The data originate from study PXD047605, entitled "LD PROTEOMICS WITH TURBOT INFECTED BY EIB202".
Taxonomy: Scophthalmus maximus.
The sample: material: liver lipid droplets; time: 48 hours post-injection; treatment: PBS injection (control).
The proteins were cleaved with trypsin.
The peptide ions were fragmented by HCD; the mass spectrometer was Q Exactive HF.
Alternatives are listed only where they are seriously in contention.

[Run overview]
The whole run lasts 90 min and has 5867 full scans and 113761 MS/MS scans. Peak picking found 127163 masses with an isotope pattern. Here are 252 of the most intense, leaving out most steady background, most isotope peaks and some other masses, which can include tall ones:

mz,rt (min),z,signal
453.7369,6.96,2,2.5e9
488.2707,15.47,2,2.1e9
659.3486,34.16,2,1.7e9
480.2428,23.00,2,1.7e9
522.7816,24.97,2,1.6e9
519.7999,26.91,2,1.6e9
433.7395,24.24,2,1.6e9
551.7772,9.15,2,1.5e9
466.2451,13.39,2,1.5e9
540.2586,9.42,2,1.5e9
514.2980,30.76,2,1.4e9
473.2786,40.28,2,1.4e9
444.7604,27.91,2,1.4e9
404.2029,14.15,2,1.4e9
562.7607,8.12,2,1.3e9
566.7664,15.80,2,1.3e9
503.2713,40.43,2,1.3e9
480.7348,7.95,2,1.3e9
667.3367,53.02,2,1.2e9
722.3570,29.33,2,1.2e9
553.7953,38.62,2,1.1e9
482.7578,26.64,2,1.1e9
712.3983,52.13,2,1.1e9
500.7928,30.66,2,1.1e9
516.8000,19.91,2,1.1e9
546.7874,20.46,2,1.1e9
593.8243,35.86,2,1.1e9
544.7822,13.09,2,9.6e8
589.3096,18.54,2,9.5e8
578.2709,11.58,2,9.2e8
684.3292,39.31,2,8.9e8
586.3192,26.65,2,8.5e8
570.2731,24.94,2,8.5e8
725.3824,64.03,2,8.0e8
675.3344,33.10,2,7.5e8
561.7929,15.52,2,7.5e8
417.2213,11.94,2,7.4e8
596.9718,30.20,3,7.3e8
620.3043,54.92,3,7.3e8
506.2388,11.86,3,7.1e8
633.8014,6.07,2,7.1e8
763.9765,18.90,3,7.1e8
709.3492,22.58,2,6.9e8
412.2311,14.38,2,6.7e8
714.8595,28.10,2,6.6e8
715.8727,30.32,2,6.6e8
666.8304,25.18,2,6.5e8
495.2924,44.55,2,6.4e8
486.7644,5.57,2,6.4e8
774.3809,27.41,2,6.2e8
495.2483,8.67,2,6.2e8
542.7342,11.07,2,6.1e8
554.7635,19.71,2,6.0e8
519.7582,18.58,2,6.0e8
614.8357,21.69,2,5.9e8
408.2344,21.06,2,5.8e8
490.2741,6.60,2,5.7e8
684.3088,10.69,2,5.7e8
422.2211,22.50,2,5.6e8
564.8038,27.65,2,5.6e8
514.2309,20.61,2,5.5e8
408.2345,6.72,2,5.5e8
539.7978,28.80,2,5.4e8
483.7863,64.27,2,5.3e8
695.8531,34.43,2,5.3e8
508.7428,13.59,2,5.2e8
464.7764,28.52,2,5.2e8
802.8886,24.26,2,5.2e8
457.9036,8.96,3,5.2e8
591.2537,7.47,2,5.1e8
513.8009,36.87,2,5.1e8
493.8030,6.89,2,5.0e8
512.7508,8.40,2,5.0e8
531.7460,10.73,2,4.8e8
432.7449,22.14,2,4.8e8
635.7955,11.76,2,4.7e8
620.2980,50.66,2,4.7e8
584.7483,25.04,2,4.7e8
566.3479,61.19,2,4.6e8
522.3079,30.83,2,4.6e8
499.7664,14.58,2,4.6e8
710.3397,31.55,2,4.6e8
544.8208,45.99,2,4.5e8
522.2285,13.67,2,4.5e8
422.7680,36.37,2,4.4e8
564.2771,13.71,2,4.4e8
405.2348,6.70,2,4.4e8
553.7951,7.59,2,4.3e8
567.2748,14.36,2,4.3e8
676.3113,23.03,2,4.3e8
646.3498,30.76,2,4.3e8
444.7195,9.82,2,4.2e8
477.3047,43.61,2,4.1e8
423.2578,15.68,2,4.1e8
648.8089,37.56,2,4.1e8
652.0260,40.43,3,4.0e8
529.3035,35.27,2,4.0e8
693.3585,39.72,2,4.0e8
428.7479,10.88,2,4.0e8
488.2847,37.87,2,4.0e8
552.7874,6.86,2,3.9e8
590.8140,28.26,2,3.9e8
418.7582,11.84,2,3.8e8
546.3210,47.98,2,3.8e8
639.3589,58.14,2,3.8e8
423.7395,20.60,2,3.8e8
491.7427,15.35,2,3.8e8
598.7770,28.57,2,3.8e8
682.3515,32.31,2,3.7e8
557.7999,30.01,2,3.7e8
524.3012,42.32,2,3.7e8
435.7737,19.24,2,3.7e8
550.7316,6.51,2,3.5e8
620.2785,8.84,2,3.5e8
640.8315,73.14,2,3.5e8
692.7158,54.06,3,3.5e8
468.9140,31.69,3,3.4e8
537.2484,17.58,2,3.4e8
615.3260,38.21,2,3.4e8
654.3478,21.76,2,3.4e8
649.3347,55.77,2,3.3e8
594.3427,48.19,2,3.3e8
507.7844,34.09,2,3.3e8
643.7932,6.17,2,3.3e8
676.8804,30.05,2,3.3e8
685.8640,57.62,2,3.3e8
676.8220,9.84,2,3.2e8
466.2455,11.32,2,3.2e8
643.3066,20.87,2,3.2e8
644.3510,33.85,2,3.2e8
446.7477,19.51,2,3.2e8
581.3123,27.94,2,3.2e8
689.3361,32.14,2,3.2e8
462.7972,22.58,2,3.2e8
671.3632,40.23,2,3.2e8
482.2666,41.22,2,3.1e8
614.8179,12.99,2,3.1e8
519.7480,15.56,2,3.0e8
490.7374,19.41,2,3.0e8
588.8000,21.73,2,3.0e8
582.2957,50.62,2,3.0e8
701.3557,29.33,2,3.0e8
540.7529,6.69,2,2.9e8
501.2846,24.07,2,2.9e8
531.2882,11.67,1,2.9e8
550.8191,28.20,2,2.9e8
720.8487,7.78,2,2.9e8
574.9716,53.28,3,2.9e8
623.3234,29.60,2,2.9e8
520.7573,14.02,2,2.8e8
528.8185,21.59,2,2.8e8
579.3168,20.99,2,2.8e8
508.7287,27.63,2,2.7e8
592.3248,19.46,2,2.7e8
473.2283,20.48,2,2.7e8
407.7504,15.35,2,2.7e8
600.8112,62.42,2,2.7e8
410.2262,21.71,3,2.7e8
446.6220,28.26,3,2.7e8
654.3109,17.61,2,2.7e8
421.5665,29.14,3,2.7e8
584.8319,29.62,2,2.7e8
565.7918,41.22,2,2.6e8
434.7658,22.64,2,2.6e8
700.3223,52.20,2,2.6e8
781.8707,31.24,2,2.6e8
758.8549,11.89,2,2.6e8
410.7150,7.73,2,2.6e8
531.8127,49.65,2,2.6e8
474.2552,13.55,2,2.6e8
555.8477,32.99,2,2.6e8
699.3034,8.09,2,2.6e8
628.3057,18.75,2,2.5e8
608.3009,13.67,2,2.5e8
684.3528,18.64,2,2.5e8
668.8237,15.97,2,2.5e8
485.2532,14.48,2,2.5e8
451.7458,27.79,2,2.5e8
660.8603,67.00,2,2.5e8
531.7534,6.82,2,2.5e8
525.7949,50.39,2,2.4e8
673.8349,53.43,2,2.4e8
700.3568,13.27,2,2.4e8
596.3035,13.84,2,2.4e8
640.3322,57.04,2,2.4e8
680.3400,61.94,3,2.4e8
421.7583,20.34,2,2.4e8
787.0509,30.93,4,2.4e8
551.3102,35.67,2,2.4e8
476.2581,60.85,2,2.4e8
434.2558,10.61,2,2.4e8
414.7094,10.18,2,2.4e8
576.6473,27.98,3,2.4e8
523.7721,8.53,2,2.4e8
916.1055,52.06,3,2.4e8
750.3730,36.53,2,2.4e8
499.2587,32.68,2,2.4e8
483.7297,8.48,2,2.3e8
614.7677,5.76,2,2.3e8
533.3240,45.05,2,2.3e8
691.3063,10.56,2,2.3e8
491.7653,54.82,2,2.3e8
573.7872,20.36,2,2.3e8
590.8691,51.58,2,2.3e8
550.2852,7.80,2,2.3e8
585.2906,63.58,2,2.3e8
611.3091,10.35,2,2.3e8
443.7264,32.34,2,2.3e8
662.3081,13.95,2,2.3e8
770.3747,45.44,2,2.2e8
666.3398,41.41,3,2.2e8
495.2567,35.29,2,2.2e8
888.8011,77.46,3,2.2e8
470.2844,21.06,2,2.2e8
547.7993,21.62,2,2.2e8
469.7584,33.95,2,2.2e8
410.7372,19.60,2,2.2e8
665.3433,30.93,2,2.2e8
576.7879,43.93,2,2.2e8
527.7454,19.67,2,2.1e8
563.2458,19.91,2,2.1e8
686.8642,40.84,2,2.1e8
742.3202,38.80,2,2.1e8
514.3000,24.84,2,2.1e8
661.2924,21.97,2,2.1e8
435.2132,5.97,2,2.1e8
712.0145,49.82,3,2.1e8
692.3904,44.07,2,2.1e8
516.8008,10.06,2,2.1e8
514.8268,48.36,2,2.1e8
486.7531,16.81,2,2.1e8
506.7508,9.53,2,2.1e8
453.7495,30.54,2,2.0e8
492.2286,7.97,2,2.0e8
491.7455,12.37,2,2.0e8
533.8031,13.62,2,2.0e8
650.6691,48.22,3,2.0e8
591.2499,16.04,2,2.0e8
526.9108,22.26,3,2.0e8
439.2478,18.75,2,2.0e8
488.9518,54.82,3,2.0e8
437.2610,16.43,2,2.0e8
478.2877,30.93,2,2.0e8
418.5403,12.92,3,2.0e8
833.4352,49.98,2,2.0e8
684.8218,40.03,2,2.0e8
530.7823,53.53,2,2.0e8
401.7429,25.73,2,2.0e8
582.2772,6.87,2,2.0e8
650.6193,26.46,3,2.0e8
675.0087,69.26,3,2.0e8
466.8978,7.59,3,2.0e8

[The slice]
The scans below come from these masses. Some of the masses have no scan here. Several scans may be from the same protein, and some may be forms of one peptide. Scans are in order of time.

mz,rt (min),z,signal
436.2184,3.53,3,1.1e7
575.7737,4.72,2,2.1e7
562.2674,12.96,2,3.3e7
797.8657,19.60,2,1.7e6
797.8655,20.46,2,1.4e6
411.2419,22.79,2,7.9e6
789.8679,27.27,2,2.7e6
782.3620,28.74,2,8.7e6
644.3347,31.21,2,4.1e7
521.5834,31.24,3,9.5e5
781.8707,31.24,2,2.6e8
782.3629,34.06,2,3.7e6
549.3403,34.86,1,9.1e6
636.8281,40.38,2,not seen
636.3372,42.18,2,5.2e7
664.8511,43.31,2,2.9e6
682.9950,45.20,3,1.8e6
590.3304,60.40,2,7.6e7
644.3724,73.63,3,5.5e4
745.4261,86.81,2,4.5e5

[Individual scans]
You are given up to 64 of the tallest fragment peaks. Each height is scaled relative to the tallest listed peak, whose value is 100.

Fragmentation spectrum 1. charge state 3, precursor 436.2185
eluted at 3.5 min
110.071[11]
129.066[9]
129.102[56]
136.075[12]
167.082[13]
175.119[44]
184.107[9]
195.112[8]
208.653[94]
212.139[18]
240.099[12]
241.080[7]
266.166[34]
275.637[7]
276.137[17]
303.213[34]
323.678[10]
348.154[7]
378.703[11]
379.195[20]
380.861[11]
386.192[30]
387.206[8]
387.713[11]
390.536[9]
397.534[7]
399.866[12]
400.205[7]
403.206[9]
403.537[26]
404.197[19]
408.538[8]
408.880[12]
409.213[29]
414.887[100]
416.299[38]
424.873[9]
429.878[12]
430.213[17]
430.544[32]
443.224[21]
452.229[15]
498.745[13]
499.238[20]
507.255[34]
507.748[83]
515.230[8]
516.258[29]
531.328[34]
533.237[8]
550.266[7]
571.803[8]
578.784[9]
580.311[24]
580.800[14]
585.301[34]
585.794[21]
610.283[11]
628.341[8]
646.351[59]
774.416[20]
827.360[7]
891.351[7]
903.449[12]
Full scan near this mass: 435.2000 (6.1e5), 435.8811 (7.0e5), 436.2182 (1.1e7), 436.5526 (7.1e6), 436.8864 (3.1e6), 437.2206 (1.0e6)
Possible sequences:
1. M(ox)KQEQDDLKR	99%
From: Calreticulin (calr3b, A0A8D3C1W1)
Annotation: 175.12 (y1), 303.21 (y2), 416.30 (y3), 208.65 (y3(2+)), 531.33 (y4), 266.17 (y4(2+)), 646.35 (y5), 323.68 (y5(2+)), 774.42 (y6), 387.71 (y6(2+)), 903.45 (y7), 452.23 (y7(2+)), 516.26 (y8(2+)), 580.31 (y9(2+)), 387.21 (y9(3+)), 276.14 (b2), 404.20 (b3), 533.24 (b4), 891.35 (b7), 628.34 (y5-H2O), 378.70 (y6-H2O(2+)), 379.20 (y6-NH3(2+)), 443.22 (y7-H2O(2+)), 507.26 (y8-H2O(2+)), 507.75 (y8-NH3(2+)), 571.80 (y9-NH3(2+)), 212.14 (b2-CH4SO), 386.19 (b3-H2O), 515.23 (b4-H2O), 414.89 (precursor-CH4SO(3+)), 430.21 (precursor-H2O(3+)), 430.54 (precursor-NH3(3+))

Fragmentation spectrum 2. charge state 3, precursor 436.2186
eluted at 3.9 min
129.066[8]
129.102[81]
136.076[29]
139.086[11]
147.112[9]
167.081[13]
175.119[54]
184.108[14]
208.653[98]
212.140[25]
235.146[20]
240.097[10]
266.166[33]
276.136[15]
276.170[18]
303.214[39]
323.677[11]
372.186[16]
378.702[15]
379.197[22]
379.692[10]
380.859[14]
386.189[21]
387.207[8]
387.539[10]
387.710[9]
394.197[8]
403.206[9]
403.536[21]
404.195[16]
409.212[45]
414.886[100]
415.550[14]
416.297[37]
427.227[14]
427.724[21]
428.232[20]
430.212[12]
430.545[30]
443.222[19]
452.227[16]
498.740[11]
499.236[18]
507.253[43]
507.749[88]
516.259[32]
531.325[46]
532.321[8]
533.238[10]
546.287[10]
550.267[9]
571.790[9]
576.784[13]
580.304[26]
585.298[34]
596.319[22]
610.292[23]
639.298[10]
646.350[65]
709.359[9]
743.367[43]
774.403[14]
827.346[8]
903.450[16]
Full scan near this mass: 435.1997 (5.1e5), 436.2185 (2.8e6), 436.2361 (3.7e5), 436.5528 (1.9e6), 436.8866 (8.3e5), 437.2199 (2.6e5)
The same precursor as scan 1 and at about the same time. The peaks in common include scan 1's y5(2+), y6, y6(2+), y7, y7(2+), y8(2+), y9(2+) and y9(3+).
Possible sequences:
1. M(ox)KQEQDDLKR	99%
From: Calreticulin (calr3b, A0A8D3C1W1)
Annotation: 175.12 (y1), 303.21 (y2), 416.30 (y3), 208.65 (y3(2+)), 531.33 (y4), 266.17 (y4(2+)), 646.35 (y5), 323.68 (y5(2+)), 774.40 (y6), 387.71 (y6(2+)), 903.45 (y7), 452.23 (y7(2+)), 516.26 (y8(2+)), 580.30 (y9(2+)), 387.21 (y9(3+)), 276.14 (b2), 404.20 (b3), 533.24 (b4), 378.70 (y6-H2O(2+)), 379.20 (y6-NH3(2+)), 443.22 (y7-H2O(2+)), 507.25 (y8-H2O(2+)), 507.75 (y8-NH3(2+)), 571.79 (y9-NH3(2+)), 212.14 (b2-CH4SO), 386.19 (b3-H2O), 414.89 (precursor-CH4SO(3+)), 430.21 (precursor-H2O(3+)), 430.55 (precursor-NH3(3+)), 387.54 (y9(3+)+i)

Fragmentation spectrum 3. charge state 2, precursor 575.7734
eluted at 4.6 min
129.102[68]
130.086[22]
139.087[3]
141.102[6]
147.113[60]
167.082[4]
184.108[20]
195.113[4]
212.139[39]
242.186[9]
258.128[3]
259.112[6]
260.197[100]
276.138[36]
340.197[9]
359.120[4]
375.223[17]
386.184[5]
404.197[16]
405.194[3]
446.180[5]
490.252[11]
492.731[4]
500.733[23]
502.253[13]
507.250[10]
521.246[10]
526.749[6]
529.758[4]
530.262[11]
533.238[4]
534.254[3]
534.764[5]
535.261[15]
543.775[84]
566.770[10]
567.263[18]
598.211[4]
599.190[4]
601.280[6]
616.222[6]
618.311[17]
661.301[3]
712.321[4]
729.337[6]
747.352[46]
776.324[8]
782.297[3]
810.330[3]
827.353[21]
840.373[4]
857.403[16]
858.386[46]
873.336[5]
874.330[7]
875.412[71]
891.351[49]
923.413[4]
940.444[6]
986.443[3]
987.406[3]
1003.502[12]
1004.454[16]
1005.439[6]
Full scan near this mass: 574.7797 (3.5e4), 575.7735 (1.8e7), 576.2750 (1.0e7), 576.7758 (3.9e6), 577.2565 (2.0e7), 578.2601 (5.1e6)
Compared with scan 1, the neutral mass is about 156.10 Da lighter. The peaks in common include that scan's b2, b3, b4 and b7. Shifted by that mass: scan 1's y2 to 147.11 (y1 here), y3 to 260.20 (y2 here), y4 to 375.22 (y3 here), y5 to 490.25 (y4 here), y6 to 618.31 (y5 here).
Possible sequences:
1. M(ox)KQEQDDLK	99%
From: Calreticulin (calr3b, A0A8D3C1W1)
Annotation: 147.11 (y1), 260.20 (y2), 375.22 (y3), 490.25 (y4), 618.31 (y5), 747.35 (y6), 875.41 (y7), 1003.50 (y8), 502.25 (y8(2+)), 276.14 (b2), 404.20 (b3), 533.24 (b4), 661.30 (b5), 776.32 (b6), 891.35 (b7), 446.18 (b7(2+)), 129.10 (y1-H2O), 130.09 (y1-NH3), 242.19 (y2-H2O), 601.28 (y5-NH3), 729.34 (y6-H2O), 857.40 (y7-H2O), 858.39 (y7-NH3), 212.14 (b2-CH4SO), 258.13 (b2-H2O), 259.11 (b2-NH3), 340.20 (b3-CH4SO), 386.18 (b3-H2O), 827.35 (b7-CH4SO), 873.34 (b7-H2O), 874.33 (b7-NH3), 987.41 (b8-NH3), 543.78 (precursor-CH4SO(2+)), 566.77 (precursor-H2O(2+)), 567.26 (precursor-NH3(2+)), 359.12 (internal QDD)

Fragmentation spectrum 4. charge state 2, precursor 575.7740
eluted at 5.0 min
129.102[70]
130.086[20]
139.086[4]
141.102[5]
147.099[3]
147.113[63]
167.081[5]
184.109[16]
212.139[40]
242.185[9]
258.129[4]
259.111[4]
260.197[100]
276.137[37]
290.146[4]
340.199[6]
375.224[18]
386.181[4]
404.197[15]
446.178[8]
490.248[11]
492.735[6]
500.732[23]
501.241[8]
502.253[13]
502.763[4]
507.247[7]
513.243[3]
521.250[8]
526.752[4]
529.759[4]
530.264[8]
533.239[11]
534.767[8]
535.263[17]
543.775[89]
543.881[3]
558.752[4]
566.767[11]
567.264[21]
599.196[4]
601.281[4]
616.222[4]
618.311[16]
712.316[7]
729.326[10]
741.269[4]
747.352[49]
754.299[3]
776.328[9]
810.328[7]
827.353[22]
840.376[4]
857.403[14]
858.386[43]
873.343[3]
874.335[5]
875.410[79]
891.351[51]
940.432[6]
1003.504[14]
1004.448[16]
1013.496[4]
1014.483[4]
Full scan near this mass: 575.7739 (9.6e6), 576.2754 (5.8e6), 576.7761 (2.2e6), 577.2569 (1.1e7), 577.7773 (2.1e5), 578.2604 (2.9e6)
Same precursor as scan 3 and at about the same time. Shared peaks include scan 3's y2, y3, y4, y5, y6, y7, y8 and y8(2+).
Possible sequences:
1. M(ox)KQEQDDLK	99%
From: Calreticulin (calr3b, A0A8D3C1W1)
Annotation: 147.11 (y1), 260.20 (y2), 375.22 (y3), 490.25 (y4), 618.31 (y5), 747.35 (y6), 875.41 (y7), 1003.50 (y8), 502.25 (y8(2+)), 276.14 (b2), 404.20 (b3), 533.24 (b4), 776.33 (b6), 891.35 (b7), 446.18 (b7(2+)), 129.10 (y1-H2O), 130.09 (y1-NH3), 242.19 (y2-H2O), 601.28 (y5-NH3), 857.40 (y7-H2O), 858.39 (y7-NH3), 212.14 (b2-CH4SO), 258.13 (b2-H2O), 259.11 (b2-NH3), 340.20 (b3-CH4SO), 386.18 (b3-H2O), 827.35 (b7-CH4SO), 873.34 (b7-H2O), 940.43 (b8-CH4SO), 543.78 (precursor-CH4SO(2+)), 566.77 (precursor-H2O(2+)), 567.26 (precursor-NH3(2+))

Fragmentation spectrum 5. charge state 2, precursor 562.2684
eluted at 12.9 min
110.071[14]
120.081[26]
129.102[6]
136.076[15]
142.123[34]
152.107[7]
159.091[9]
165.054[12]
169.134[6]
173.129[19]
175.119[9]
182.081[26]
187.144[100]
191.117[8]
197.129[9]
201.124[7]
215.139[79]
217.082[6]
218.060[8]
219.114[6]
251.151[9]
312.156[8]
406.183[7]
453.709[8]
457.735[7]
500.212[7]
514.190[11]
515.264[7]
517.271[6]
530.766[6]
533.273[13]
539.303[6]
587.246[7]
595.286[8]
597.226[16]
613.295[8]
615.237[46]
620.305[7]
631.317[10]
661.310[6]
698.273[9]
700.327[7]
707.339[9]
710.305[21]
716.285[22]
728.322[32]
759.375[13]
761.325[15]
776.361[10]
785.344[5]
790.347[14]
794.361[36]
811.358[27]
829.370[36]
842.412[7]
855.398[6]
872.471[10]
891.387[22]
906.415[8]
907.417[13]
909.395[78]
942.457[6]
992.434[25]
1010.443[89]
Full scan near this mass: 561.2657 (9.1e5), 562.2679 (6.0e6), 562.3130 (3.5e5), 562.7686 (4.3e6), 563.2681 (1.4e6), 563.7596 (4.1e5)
Possible sequences:
1. ITDSSSHTLY	99%
From: Transmembrane p24 trafficking protein 10 (tmed10, A0A8D3CXZ2)
Annotation: 182.08 (y1), 533.27 (y4), 620.31 (y5), 707.34 (y6), 909.40 (y8), 1010.44 (y9), 215.14 (b2), 728.32 (b7), 829.37 (b8), 942.46 (b9), 515.26 (y4-H2O), 776.36 (y7-H2O), 891.39 (y8-H2O), 992.43 (y9-H2O), 197.13 (b2-H2O), 312.16 (b3-H2O), 710.31 (b7-H2O), 811.36 (b8-H2O), 406.18 (b8-H2O(2+)), 187.14 (a2), 700.33 (a7), 217.08 (internal TD), 110.07 (imm. H), 136.08 (imm. Y)

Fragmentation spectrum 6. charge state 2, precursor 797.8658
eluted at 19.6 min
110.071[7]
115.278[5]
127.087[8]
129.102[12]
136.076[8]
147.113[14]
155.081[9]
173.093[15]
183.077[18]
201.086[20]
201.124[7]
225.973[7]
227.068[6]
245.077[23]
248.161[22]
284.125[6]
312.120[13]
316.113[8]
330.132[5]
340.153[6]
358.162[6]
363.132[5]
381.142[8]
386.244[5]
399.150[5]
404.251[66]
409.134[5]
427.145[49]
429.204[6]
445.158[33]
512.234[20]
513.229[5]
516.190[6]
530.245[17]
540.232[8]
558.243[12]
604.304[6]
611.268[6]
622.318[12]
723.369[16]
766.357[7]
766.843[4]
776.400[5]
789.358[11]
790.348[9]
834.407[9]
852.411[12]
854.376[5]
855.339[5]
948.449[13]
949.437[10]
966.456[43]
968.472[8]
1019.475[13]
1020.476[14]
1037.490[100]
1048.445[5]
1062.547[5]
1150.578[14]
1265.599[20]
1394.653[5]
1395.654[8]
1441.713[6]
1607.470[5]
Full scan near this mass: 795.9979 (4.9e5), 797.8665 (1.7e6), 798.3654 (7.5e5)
Possible sequences:
1. EAEDIANETW(diox)GVTK	90%
From: Calreticulin (calr3b, A0A8D3C1W1)
Annotation: 147.11 (y1), 248.16 (y2), 404.25 (y4), 622.32 (y5), 723.37 (y6), 852.41 (y7), 966.46 (y8), 1037.49 (y9), 1150.58 (y10), 1265.60 (y11), 1394.65 (y12), 201.09 (b2), 330.13 (b3), 445.16 (b4), 558.24 (b5), 129.10 (y1-H2O), 386.24 (y4-H2O), 604.30 (y5-H2O), 834.41 (y7-H2O), 948.45 (y8-H2O), 949.44 (y8-NH3), 1019.48 (y9-H2O), 1020.48 (y9-NH3), 183.08 (b2-H2O), 312.12 (b3-H2O), 427.15 (b4-H2O), 540.23 (b5-H2O), 611.27 (b6-H2O), 855.34 (b8-NH3), 173.09 (a2), 530.25 (a5), 789.36 (precursor-NH3(2+)), 201.12 (internal VT), 227.07 (internal ED-H2O), 245.08 (internal ED), 316.11 (internal AED), 340.15 (internal EDI-H2O), 358.16 (internal EDI), 1395.65 (y12+i)

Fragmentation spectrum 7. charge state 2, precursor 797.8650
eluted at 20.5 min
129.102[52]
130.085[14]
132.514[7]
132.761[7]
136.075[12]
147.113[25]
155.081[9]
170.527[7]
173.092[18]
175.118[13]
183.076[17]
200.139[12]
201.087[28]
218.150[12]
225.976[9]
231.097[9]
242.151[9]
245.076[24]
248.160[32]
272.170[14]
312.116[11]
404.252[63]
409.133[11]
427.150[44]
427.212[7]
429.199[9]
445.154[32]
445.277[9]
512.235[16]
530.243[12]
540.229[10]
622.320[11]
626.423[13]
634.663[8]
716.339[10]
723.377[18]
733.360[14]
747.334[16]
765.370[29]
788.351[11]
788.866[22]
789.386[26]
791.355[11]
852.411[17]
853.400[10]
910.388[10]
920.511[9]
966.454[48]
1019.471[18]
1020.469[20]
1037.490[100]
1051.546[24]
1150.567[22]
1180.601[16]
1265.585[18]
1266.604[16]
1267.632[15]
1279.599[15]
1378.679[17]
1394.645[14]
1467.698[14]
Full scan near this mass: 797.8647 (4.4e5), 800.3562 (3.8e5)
The same precursor as scan 6. The peaks in common include scan 6's y2, y4, y5, y7, y8, y9, y10 and y12.
Possible sequences:
1. EAEDIANETW(diox)GVTK	90%
From: Calreticulin (calr3b, A0A8D3C1W1)
Annotation: 147.11 (y1), 248.16 (y2), 404.25 (y4), 622.32 (y5), 852.41 (y7), 966.45 (y8), 1037.49 (y9), 1150.57 (y10), 1394.65 (y12), 201.09 (b2), 445.15 (b4), 129.10 (y1-H2O), 130.09 (y1-NH3), 1019.47 (y9-H2O), 1020.47 (y9-NH3), 183.08 (b2-H2O), 312.12 (b3-H2O), 427.15 (b4-H2O), 540.23 (b5-H2O), 173.09 (a2), 788.87 (precursor-H2O(2+)), 231.10 (internal ET), 245.08 (internal ED), 429.20 (internal AEDI)

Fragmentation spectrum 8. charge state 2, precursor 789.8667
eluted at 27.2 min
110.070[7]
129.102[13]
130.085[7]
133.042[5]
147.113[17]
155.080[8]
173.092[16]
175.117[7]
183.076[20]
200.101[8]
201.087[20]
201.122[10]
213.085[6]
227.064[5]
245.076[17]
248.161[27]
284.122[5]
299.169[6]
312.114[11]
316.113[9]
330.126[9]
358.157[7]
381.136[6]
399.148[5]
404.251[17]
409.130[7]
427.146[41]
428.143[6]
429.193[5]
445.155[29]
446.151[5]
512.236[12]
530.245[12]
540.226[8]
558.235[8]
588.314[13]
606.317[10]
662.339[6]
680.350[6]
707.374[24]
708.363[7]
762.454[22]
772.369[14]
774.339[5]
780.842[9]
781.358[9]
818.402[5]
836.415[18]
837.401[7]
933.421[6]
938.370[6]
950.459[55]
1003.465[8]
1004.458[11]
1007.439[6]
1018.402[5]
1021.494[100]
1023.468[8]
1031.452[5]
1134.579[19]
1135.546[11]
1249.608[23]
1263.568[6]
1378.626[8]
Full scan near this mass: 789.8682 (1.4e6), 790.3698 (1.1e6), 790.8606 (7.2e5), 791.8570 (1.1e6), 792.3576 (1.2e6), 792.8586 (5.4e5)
Relative to scan 7, this peptide measures about 16.00 Da lighter. Recurring here: that scan's b2, b4, y1, y2 and y4. Moved by the same mass: scan 7's y5 to 606.32, y7 to 836.42, y8 to 950.46, y9 to 1021.49, y10 to 1134.58.
Possible sequences:
1. EAEDIANETW(ox)GVTK	90%
From: Calreticulin (calr3b, A0A8D3C1W1)
Annotation: 147.11 (y1), 248.16 (y2), 404.25 (y4), 606.32 (y5), 707.37 (y6), 836.42 (y7), 950.46 (y8), 1021.49 (y9), 1134.58 (y10), 1249.61 (y11), 201.09 (b2), 330.13 (b3), 445.16 (b4), 558.24 (b5), 129.10 (y1-H2O), 130.09 (y1-NH3), 588.31 (y5-H2O), 818.40 (y7-H2O), 933.42 (y8-NH3), 1004.46 (y9-NH3), 183.08 (b2-H2O), 312.11 (b3-H2O), 427.15 (b4-H2O), 540.23 (b5-H2O), 173.09 (a2), 530.25 (a5), 781.36 (precursor-NH3(2+)), 201.12 (internal VT), 227.06 (internal ED-H2O), 245.08 (internal ED), 299.17 (internal IAN), 316.11 (internal AED)

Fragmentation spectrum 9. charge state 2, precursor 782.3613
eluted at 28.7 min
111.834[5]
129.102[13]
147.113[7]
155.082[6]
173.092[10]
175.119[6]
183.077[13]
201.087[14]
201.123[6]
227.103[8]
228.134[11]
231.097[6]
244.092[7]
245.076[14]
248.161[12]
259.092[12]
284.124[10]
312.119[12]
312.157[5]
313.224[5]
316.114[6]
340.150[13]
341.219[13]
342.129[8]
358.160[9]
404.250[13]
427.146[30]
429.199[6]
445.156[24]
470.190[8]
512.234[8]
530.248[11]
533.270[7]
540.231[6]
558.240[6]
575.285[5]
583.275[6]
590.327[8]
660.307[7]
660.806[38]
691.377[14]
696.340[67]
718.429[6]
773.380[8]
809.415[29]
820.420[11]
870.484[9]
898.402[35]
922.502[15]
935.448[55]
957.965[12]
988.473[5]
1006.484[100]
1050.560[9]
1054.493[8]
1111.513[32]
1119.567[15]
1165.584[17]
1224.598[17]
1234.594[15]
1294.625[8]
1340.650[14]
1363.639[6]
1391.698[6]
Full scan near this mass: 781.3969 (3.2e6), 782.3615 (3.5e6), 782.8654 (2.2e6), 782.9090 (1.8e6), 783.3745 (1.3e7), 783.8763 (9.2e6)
Relative to scan 8, this peptide measures about 15.01 Da lighter. Recurring here: that scan's b2, b4, b5, y1, y2 and y4. Shifted by that mass: scan 8's y8 to 935.45, y9 to 1006.48, y10 to 1119.57, y11 to 1234.59.
Possible sequences:
1. EAEDIAN(deam)ETWGVTK	99%
From: Calreticulin (calr3b, A0A8D3C1W1)
Annotation: 147.11 (y1), 248.16 (y2), 404.25 (y4), 590.33 (y5), 691.38 (y6), 820.42 (y7), 935.45 (y8), 1006.48 (y9), 1119.57 (y10), 1234.59 (y11), 1363.64 (y12), 201.09 (b2), 445.16 (b4), 558.24 (b5), 129.10 (y1-H2O), 988.47 (y9-H2O), 183.08 (b2-H2O), 312.12 (b3-H2O), 427.15 (b4-H2O), 540.23 (b5-H2O), 173.09 (a2), 530.25 (a5), 201.12 (internal VT), 231.10 (internal ET), 245.08 (internal ED), 316.11 (internal AED), 340.15 (internal EDI-H2O), 358.16 (internal EDI), 429.20 (internal AEDI)

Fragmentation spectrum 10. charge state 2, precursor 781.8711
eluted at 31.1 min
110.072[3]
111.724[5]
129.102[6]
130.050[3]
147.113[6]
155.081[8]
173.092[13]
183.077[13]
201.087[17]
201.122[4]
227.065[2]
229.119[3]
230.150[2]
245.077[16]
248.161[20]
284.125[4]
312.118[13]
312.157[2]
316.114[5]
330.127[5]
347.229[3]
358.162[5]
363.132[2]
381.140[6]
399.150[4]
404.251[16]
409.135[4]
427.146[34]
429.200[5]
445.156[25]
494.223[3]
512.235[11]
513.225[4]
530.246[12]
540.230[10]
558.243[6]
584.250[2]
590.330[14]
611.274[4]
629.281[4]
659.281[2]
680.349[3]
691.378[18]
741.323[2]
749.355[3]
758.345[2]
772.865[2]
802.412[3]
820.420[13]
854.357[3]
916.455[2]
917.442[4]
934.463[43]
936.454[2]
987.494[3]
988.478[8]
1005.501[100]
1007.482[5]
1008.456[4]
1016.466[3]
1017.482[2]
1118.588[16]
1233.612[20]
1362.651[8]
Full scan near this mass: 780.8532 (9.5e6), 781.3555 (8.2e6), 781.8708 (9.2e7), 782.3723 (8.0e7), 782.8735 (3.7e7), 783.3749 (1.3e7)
Relative to scan 9, this peptide measures about 0.98 Da lighter. Shared peaks include that scan's b4, b5, y1, y2, y4, y5, y6 and y7. Moved by the same mass: scan 9's y8 to 934.46, y9 to 1005.50, y10 to 1118.59, y11 to 1233.61, y12 to 1362.65.
Possible sequences:
1. EAEDIANETWGVTK	99%
From: Calreticulin (calr3b, A0A8D3C1W1)
Annotation: 147.11 (y1), 248.16 (y2), 347.23 (y3), 404.25 (y4), 590.33 (y5), 691.38 (y6), 820.42 (y7), 934.46 (y8), 1005.50 (y9), 1118.59 (y10), 1233.61 (y11), 1362.65 (y12), 201.09 (b2), 330.13 (b3), 445.16 (b4), 558.24 (b5), 629.28 (b6), 129.10 (y1-H2O), 230.15 (y2-H2O), 802.41 (y7-H2O), 916.46 (y8-H2O), 917.44 (y8-NH3), 987.49 (y9-H2O), 988.48 (y9-NH3), 183.08 (b2-H2O), 312.12 (b3-H2O), 427.15 (b4-H2O), 540.23 (b5-H2O), 854.36 (b8-H2O), 173.09 (a2), 530.25 (a5), 772.87 (precursor-H2O(2+)), 201.12 (internal VT), 227.07 (internal ED-H2O), 229.12 (internal DI), 245.08 (internal ED), 316.11 (internal AED), 358.16 (internal EDI), 429.20 (internal AEDI)

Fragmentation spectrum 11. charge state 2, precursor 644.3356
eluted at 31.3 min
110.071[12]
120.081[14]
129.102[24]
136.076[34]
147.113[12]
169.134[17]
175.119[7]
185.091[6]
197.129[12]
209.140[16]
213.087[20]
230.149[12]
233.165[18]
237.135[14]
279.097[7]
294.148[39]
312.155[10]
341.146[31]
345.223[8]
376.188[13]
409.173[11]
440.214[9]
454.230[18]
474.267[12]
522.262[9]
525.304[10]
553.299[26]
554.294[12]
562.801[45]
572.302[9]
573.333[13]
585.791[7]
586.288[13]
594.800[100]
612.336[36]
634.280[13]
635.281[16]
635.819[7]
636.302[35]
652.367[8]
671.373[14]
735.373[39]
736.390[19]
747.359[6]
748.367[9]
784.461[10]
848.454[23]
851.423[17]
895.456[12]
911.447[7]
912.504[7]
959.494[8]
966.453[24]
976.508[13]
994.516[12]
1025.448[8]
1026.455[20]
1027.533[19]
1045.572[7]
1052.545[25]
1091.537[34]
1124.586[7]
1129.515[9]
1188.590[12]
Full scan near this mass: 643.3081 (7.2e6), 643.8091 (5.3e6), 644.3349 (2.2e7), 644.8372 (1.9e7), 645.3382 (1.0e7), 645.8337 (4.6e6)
Possible sequences:
1. VPDQLVNLDM(ox)K	99%
From: Transmembrane p24 trafficking protein 10 (tmed10, A0A8D3CXZ2)
Annotation: 147.11 (y1), 294.15 (y2), 409.17 (y3), 522.26 (y4), 636.30 (y5), 735.37 (y6), 848.45 (y7), 976.51 (y8), 1091.54 (y9), 1188.59 (y10), 594.80 (y10(2+)), 197.13 (b2), 312.16 (b3), 440.21 (b4), 553.30 (b5), 652.37 (b6), 994.52 (b9), 129.10 (y1-H2O), 230.15 (y2-CH4SO), 572.30 (y5-CH4SO), 671.37 (y6-CH4SO), 784.46 (y7-CH4SO), 959.49 (y8-NH3), 562.80 (y10-CH4SO(2+)), 585.79 (y10-H2O(2+)), 586.29 (y10-NH3(2+)), 169.13 (a2), 525.30 (a5), 612.34 (precursor-CH4SO(2+)), 635.82 (precursor-NH3(2+)), 185.09 (internal PD-CO), 213.09 (internal PD), 341.15 (internal PDQ), 454.23 (internal PDQL)
Probable second peptide in the scan: GTYDDYVEGLR, charge 2, m/z 644.30; its peaks: 175.12 (y1), 345.22 (y3), 474.27 (y4), 573.33 (y5), 851.42 (y7), 966.45 (y8), 1129.52 (y9)

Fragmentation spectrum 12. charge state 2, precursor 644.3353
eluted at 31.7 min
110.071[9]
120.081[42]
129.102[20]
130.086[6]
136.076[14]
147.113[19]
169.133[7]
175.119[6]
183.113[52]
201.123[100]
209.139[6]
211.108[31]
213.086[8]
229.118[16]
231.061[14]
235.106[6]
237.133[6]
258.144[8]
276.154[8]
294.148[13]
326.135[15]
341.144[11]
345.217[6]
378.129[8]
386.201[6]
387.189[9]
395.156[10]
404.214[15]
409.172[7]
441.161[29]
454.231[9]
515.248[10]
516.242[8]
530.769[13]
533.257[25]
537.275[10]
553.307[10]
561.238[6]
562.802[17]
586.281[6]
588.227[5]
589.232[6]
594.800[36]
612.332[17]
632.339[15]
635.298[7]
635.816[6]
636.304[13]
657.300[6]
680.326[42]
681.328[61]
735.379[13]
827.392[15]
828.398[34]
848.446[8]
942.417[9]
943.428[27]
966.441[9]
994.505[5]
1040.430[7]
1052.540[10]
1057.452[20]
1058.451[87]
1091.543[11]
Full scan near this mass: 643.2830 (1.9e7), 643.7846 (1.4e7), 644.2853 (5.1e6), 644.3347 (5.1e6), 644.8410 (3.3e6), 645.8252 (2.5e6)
Same precursor as scan 11 and at about the same time. Shared peaks include that scan's y1, y2, y3, y5, y6, y7, y9 and y10(2+).
Possible sequences:
1. VPDQLVNLDM(ox)K	99%
From: Transmembrane p24 trafficking protein 10 (tmed10, A0A8D3CXZ2)
Annotation: 147.11 (y1), 294.15 (y2), 409.17 (y3), 636.30 (y5), 735.38 (y6), 848.45 (y7), 1091.54 (y9), 594.80 (y10(2+)), 553.31 (b5), 994.51 (b9), 129.10 (y1-H2O), 130.09 (y1-NH3), 537.28 (y9-H2O(2+)), 562.80 (y10-CH4SO(2+)), 586.28 (y10-NH3(2+)), 169.13 (a2), 612.33 (precursor-CH4SO(2+)), 635.82 (precursor-NH3(2+))

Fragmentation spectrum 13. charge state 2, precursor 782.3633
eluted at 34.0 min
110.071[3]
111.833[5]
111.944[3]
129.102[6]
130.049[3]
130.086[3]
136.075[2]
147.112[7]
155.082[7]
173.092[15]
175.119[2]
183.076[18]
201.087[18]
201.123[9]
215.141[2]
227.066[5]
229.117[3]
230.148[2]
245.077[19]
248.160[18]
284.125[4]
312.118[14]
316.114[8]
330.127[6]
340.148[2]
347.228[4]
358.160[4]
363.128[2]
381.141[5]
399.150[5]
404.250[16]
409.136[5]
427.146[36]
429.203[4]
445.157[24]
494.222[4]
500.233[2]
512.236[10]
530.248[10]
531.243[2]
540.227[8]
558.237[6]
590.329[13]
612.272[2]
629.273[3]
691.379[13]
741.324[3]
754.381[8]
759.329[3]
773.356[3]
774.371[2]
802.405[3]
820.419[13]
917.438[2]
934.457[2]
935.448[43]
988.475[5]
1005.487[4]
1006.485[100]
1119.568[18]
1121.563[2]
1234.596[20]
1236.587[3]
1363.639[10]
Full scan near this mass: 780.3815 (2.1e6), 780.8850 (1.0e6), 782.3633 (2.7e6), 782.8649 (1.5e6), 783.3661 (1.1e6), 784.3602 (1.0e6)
Same precursor as scan 9, but 5 min later. Shared peaks include scan 9's y5, y6, y7, y8, y9, y10, y11 and y12.
Possible sequences:
1. EAEDIAN(deam)ETWGVTK	99%
From: Calreticulin (calr3b, A0A8D3C1W1)
Annotation: 147.11 (y1), 248.16 (y2), 347.23 (y3), 404.25 (y4), 590.33 (y5), 691.38 (y6), 820.42 (y7), 935.45 (y8), 1006.49 (y9), 1119.57 (y10), 1234.60 (y11), 1363.64 (y12), 201.09 (b2), 330.13 (b3), 445.16 (b4), 558.24 (b5), 629.27 (b6), 129.10 (y1-H2O), 130.09 (y1-NH3), 230.15 (y2-H2O), 802.41 (y7-H2O), 917.44 (y8-H2O), 988.48 (y9-H2O), 183.08 (b2-H2O), 312.12 (b3-H2O), 427.15 (b4-H2O), 540.23 (b5-H2O), 173.09 (a2), 530.25 (a5), 773.36 (precursor-H2O(2+)), 201.12 (internal VT), 227.07 (internal ED-H2O), 229.12 (internal DI), 245.08 (internal ED), 316.11 (internal AED), 340.15 (internal EDI-H2O), 358.16 (internal EDI)

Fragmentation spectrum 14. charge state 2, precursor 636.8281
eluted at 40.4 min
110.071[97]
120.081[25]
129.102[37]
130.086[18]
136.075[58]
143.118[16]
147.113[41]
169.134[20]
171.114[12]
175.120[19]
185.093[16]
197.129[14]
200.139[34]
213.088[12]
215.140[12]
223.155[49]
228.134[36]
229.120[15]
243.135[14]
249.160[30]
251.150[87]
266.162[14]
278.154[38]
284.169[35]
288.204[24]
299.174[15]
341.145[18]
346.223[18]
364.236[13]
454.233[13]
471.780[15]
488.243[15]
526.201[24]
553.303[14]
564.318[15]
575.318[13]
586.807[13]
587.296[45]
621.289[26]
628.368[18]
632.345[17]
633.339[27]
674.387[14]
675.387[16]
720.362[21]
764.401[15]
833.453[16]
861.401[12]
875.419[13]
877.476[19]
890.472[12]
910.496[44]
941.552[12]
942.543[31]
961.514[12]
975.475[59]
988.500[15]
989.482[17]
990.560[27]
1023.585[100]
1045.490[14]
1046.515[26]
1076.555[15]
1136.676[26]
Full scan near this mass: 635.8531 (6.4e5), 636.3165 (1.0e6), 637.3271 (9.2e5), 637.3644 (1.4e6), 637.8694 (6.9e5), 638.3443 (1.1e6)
Compared with scan 12, this peptide measures about 15.01 Da lighter. Shared peaks include that scan's b5 and y1. Shifted by that mass, divided by the ion's charge: that scan's y5 to 621.29, y6 to 720.36, y10(2+) to 587.30.
Possible sequences:
1. VPDQLVN(deam)LDMK	95%
From: Transmembrane p24 trafficking protein 10 (tmed10, A0A8D3CXZ2)
Annotation: 147.11 (y1), 278.15 (y2), 621.29 (y5), 720.36 (y6), 833.45 (y7), 961.51 (y8), 587.30 (y10(2+)), 197.13 (b2), 553.30 (b5), 129.10 (y1-H2O), 130.09 (y1-NH3), 169.13 (a2)

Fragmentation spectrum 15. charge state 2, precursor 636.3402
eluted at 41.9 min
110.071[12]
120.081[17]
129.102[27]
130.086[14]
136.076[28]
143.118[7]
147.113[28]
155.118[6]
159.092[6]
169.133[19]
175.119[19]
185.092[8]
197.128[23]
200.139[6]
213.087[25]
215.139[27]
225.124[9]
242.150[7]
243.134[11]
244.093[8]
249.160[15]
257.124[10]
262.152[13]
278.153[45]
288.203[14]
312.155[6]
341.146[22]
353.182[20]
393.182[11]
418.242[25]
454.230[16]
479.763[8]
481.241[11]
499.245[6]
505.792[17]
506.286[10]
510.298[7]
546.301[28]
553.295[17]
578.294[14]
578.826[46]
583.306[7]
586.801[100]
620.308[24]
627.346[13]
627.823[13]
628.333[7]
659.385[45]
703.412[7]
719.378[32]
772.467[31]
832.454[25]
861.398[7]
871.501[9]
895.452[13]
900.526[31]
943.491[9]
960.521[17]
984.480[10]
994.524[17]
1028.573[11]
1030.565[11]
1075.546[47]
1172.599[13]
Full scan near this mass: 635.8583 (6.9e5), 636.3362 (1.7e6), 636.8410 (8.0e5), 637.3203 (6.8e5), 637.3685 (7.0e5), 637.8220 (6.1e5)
Relative to scan 14, the neutral mass is about 0.98 Da lighter. The peaks in common include scan 14's b2, b5, y1 and y2. Shifted by that mass, divided by the ion's charge: scan 14's y5 to 620.31, y6 to 719.38, y8 to 960.52, y10(2+) to 586.80.
Possible sequences:
1. VPDQLVNLDMK	99%
From: Transmembrane p24 trafficking protein 10 (tmed10, A0A8D3CXZ2)
Annotation: 147.11 (y1), 278.15 (y2), 393.18 (y3), 620.31 (y5), 719.38 (y6), 832.45 (y7), 960.52 (y8), 1075.55 (y9), 1172.60 (y10), 586.80 (y10(2+)), 197.13 (b2), 312.16 (b3), 553.30 (b5), 994.52 (b9), 129.10 (y1-H2O), 130.09 (y1-NH3), 943.49 (y8-NH3), 578.29 (y10-NH3(2+)), 169.13 (a2), 627.82 (precursor-NH3(2+)), 185.09 (internal PD-CO), 213.09 (internal PD), 242.15 (internal QL), 244.09 (internal DQ), 341.15 (internal PDQ), 454.23 (internal PDQL)

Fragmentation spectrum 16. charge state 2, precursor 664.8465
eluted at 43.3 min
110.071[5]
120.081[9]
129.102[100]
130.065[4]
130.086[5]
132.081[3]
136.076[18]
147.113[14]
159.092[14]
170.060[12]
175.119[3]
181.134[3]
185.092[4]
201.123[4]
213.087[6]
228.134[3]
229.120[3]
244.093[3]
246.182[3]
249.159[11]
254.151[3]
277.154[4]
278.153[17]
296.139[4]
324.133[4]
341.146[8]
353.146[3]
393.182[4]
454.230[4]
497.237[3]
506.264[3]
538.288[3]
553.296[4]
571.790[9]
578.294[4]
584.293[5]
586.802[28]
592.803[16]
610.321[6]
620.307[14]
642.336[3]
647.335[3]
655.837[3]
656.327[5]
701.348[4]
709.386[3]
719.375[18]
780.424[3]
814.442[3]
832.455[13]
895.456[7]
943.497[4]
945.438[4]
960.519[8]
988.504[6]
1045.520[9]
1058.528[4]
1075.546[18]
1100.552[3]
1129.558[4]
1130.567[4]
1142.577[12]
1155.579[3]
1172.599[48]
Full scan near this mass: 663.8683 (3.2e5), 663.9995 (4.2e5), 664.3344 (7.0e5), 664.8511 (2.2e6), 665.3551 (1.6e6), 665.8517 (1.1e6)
Compared with scan 15, this peptide measures about 57.01 Da heavier. The peaks in common include that scan's y3, y5, y6, y7, y8, y9, y10 and y10(2+). Shifted by that mass: scan 15's b5 to 610.32.
Possible sequences:
1. (cam)-VPDQLVNLDMK	85%
From: Transmembrane p24 trafficking protein 10 (tmed10, A0A8D3CXZ2)
Annotation: 147.11 (y1), 278.15 (y2), 393.18 (y3), 506.26 (y4), 620.31 (y5), 719.38 (y6), 832.46 (y7), 960.52 (y8), 1075.55 (y9), 1172.60 (y10), 586.80 (y10(2+)), 254.15 (b2), 497.24 (b4), 610.32 (b5), 709.39 (b6), 130.09 (y1-NH3), 814.44 (y7-H2O), 943.50 (y8-NH3), 1058.53 (y9-NH3), 1155.58 (y10-NH3), 578.29 (y10-NH3(2+)), 129.10 (a1), 655.84 (precursor-H2O(2+)), 185.09 (internal PD-CO), 201.12 (internal LD-CO), 213.09 (internal PD), 228.13 (internal NL), 229.12 (internal LD), 244.09 (internal DQ), 341.15 (internal PDQ), 454.23 (internal PDQL), 553.30 (internal PDQLV)

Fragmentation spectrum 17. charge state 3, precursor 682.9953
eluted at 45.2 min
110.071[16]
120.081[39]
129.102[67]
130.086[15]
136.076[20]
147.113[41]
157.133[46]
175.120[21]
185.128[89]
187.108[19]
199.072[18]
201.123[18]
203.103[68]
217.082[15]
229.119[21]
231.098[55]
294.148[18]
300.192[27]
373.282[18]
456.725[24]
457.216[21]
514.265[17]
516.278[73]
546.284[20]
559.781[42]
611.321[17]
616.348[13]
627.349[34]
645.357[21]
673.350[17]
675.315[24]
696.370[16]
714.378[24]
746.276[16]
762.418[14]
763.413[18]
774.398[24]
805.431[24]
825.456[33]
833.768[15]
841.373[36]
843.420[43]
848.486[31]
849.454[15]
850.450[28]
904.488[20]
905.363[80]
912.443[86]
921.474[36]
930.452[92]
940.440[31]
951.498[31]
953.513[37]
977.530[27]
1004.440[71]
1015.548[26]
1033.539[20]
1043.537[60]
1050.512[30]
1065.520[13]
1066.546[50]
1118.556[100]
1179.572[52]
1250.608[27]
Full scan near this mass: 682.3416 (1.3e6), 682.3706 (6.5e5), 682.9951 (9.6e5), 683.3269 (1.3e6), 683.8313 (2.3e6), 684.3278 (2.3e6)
Possible sequences:
1. RLEDLSESIVN(deam)DFAYM(ox)K	95%
From: Transmembrane p24 trafficking protein 10 (tmed10, A0A8D3CXZ2)
Annotation: 147.11 (y1), 294.15 (y2), 457.22 (y3), 675.32 (y5), 905.36 (y7), 1004.44 (y8), 514.27 (b4), 627.35 (b5), 714.38 (b6), 843.42 (b7), 930.45 (b8), 1043.54 (b9), 129.10 (y1-H2O), 130.09 (y1-NH3), 611.32 (y5-CH4SO), 841.37 (y7-CH4SO), 940.44 (y8-CH4SO), 696.37 (b6-H2O), 912.44 (b8-H2O), 456.73 (b8-H2O(2+)), 1015.55 (a9), 300.19 (internal SIV), 120.08 (imm. F), 136.08 (imm. Y)

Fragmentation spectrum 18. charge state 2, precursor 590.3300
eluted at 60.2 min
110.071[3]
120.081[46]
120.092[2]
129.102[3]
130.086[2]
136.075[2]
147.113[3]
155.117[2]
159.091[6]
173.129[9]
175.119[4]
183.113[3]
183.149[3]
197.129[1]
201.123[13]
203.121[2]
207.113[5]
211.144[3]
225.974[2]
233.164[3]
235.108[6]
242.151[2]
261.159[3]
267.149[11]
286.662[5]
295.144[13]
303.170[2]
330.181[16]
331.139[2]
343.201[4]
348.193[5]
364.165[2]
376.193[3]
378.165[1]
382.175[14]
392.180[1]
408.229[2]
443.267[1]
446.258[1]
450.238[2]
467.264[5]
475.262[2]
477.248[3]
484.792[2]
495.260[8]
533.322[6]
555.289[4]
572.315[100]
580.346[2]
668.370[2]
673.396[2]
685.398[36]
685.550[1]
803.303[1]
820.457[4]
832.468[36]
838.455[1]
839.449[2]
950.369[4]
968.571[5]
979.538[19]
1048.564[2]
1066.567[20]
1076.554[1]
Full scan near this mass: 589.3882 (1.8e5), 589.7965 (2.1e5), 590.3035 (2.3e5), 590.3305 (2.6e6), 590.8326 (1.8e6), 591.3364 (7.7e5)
Possible sequences:
1. ISFFLPVNSR	99%
From: Transmembrane p24 trafficking protein 10 (tmed10, A0A8D3CXZ2)
Annotation: 175.12 (y1), 376.19 (y3), 475.26 (y4), 572.32 (y5), 286.66 (y5(2+)), 685.40 (y6), 343.20 (y6(2+)), 832.47 (y7), 979.54 (y8), 1066.57 (y9), 201.12 (b2), 348.19 (b3), 495.26 (b4), 555.29 (y5-NH3), 668.37 (y6-NH3), 408.23 (y7-NH3(2+)), 1048.56 (y9-H2O), 183.11 (b2-H2O), 330.18 (b3-H2O), 477.25 (b4-H2O), 173.13 (a2), 467.26 (a4), 183.15 (internal LP-CO), 197.13 (internal PV), 207.11 (internal SF-CO), 211.14 (internal LP), 233.16 (internal FL-CO), 235.11 (internal SF), 261.16 (internal FL), 267.15 (internal FF-CO), 295.14 (internal FF), 364.17 (internal SFF-H2O), 382.18 (internal SFF), 120.08 (imm. F)

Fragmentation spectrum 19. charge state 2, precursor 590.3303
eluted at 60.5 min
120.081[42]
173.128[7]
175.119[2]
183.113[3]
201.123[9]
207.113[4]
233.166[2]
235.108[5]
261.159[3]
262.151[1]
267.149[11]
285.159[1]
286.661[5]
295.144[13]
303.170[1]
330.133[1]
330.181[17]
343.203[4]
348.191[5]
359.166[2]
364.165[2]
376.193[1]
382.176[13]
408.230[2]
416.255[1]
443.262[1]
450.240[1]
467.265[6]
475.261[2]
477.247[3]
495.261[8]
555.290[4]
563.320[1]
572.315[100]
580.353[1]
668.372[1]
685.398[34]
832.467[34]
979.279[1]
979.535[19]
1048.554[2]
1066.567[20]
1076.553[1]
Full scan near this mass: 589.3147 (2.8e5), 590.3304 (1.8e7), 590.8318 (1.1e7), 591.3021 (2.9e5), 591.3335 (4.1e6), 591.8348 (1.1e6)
The same precursor as scan 18 and at about the same time. The peaks in common include scan 18's y4, y5, y5(2+), y6, y6(2+), y7, y8 and y9.
Possible sequences:
1. ISFFLPVNSR	99%
From: Transmembrane p24 trafficking protein 10 (tmed10, A0A8D3CXZ2)
Annotation: 175.12 (y1), 262.15 (y2), 376.19 (y3), 475.26 (y4), 572.32 (y5), 286.66 (y5(2+)), 685.40 (y6), 343.20 (y6(2+)), 832.47 (y7), 979.54 (y8), 1066.57 (y9), 201.12 (b2), 348.19 (b3), 495.26 (b4), 359.17 (y3-NH3), 555.29 (y5-NH3), 668.37 (y6-NH3), 1048.55 (y9-H2O), 183.11 (b2-H2O), 330.18 (b3-H2O), 477.25 (b4-H2O), 173.13 (a2), 467.27 (a4), 207.11 (internal SF-CO), 233.17 (internal FL-CO), 235.11 (internal SF), 261.16 (internal FL), 267.15 (internal FF-CO), 295.14 (internal FF), 364.17 (internal SFF-H2O), 382.18 (internal SFF), 408.23 (internal FFL), 120.08 (imm. F)

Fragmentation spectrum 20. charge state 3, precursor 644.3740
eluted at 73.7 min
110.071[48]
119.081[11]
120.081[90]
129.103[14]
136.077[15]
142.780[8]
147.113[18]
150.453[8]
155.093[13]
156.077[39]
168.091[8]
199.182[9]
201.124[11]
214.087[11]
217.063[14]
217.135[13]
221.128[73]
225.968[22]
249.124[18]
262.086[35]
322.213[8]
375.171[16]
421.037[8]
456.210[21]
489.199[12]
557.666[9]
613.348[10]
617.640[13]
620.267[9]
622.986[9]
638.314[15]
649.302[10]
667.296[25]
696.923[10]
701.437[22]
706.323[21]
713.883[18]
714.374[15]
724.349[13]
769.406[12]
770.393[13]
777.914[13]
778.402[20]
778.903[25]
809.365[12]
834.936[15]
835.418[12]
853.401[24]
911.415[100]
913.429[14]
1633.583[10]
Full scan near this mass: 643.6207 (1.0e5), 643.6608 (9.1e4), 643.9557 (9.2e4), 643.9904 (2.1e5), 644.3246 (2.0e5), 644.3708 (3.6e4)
Possible sequences: not identified

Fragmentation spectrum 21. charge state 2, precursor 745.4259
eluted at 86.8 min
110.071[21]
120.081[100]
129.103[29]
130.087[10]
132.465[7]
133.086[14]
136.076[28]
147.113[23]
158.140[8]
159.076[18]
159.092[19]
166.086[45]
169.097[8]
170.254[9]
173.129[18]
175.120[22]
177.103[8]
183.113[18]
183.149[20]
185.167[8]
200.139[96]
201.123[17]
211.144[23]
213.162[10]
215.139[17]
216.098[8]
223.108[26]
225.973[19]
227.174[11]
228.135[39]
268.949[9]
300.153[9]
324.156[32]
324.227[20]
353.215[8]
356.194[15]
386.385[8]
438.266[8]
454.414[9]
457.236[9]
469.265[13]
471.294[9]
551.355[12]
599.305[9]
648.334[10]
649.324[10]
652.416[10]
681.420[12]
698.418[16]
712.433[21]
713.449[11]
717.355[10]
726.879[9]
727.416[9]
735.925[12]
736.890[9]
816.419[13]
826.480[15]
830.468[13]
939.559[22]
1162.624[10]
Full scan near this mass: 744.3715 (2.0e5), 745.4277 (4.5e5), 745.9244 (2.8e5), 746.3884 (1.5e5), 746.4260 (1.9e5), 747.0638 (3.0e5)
Possible sequences: none found

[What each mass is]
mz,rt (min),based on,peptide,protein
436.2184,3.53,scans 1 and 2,M(ox)KQEQDDLKR,calr3b
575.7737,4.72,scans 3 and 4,M(ox)KQEQDDLK,calr3b
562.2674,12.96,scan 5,ITDSSSHTLY,tmed10
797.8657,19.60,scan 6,EAEDIANETW(diox)GVTK,calr3b
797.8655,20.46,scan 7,EAEDIANETW(diox)GVTK,calr3b
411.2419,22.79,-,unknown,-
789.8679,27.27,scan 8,EAEDIANETW(ox)GVTK,calr3b
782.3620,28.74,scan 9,EAEDIAN(deam)ETWGVTK,calr3b
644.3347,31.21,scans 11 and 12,VPDQLVNLDM(ox)K,tmed10
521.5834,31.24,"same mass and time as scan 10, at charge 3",EAEDIANETWGVTK,calr3b
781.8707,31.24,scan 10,EAEDIANETWGVTK,calr3b
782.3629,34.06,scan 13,EAEDIAN(deam)ETWGVTK,calr3b
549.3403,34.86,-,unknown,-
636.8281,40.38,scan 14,VPDQLVN(deam)LDMK,tmed10
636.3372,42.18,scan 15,VPDQLVNLDMK,tmed10
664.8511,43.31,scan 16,(cam)-VPDQLVNLDMK,tmed10
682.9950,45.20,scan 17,RLEDLSESIVN(deam)DFAYM(ox)K,tmed10
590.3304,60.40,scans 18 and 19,ISFFLPVNSR,tmed10
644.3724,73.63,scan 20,unknown,-
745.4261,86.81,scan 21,unknown,-

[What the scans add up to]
- Scans 1, 2, 3, 4, 6, 7, 8, 9, 10 and 13: 3 peptides of Calreticulin (calr3b, A0A8D3C1W1). These scans cover residues 341-354 and 360-369 of its 424 residues.
- Scans 5, 11, 12, 14, 15, 16, 17, 18 and 19: 4 peptides of Transmembrane p24 trafficking protein 10 (tmed10, A0A8D3CXZ2). These scans cover residues 30-39, 70-79, 114-124 and 150-166 of its 216 residues.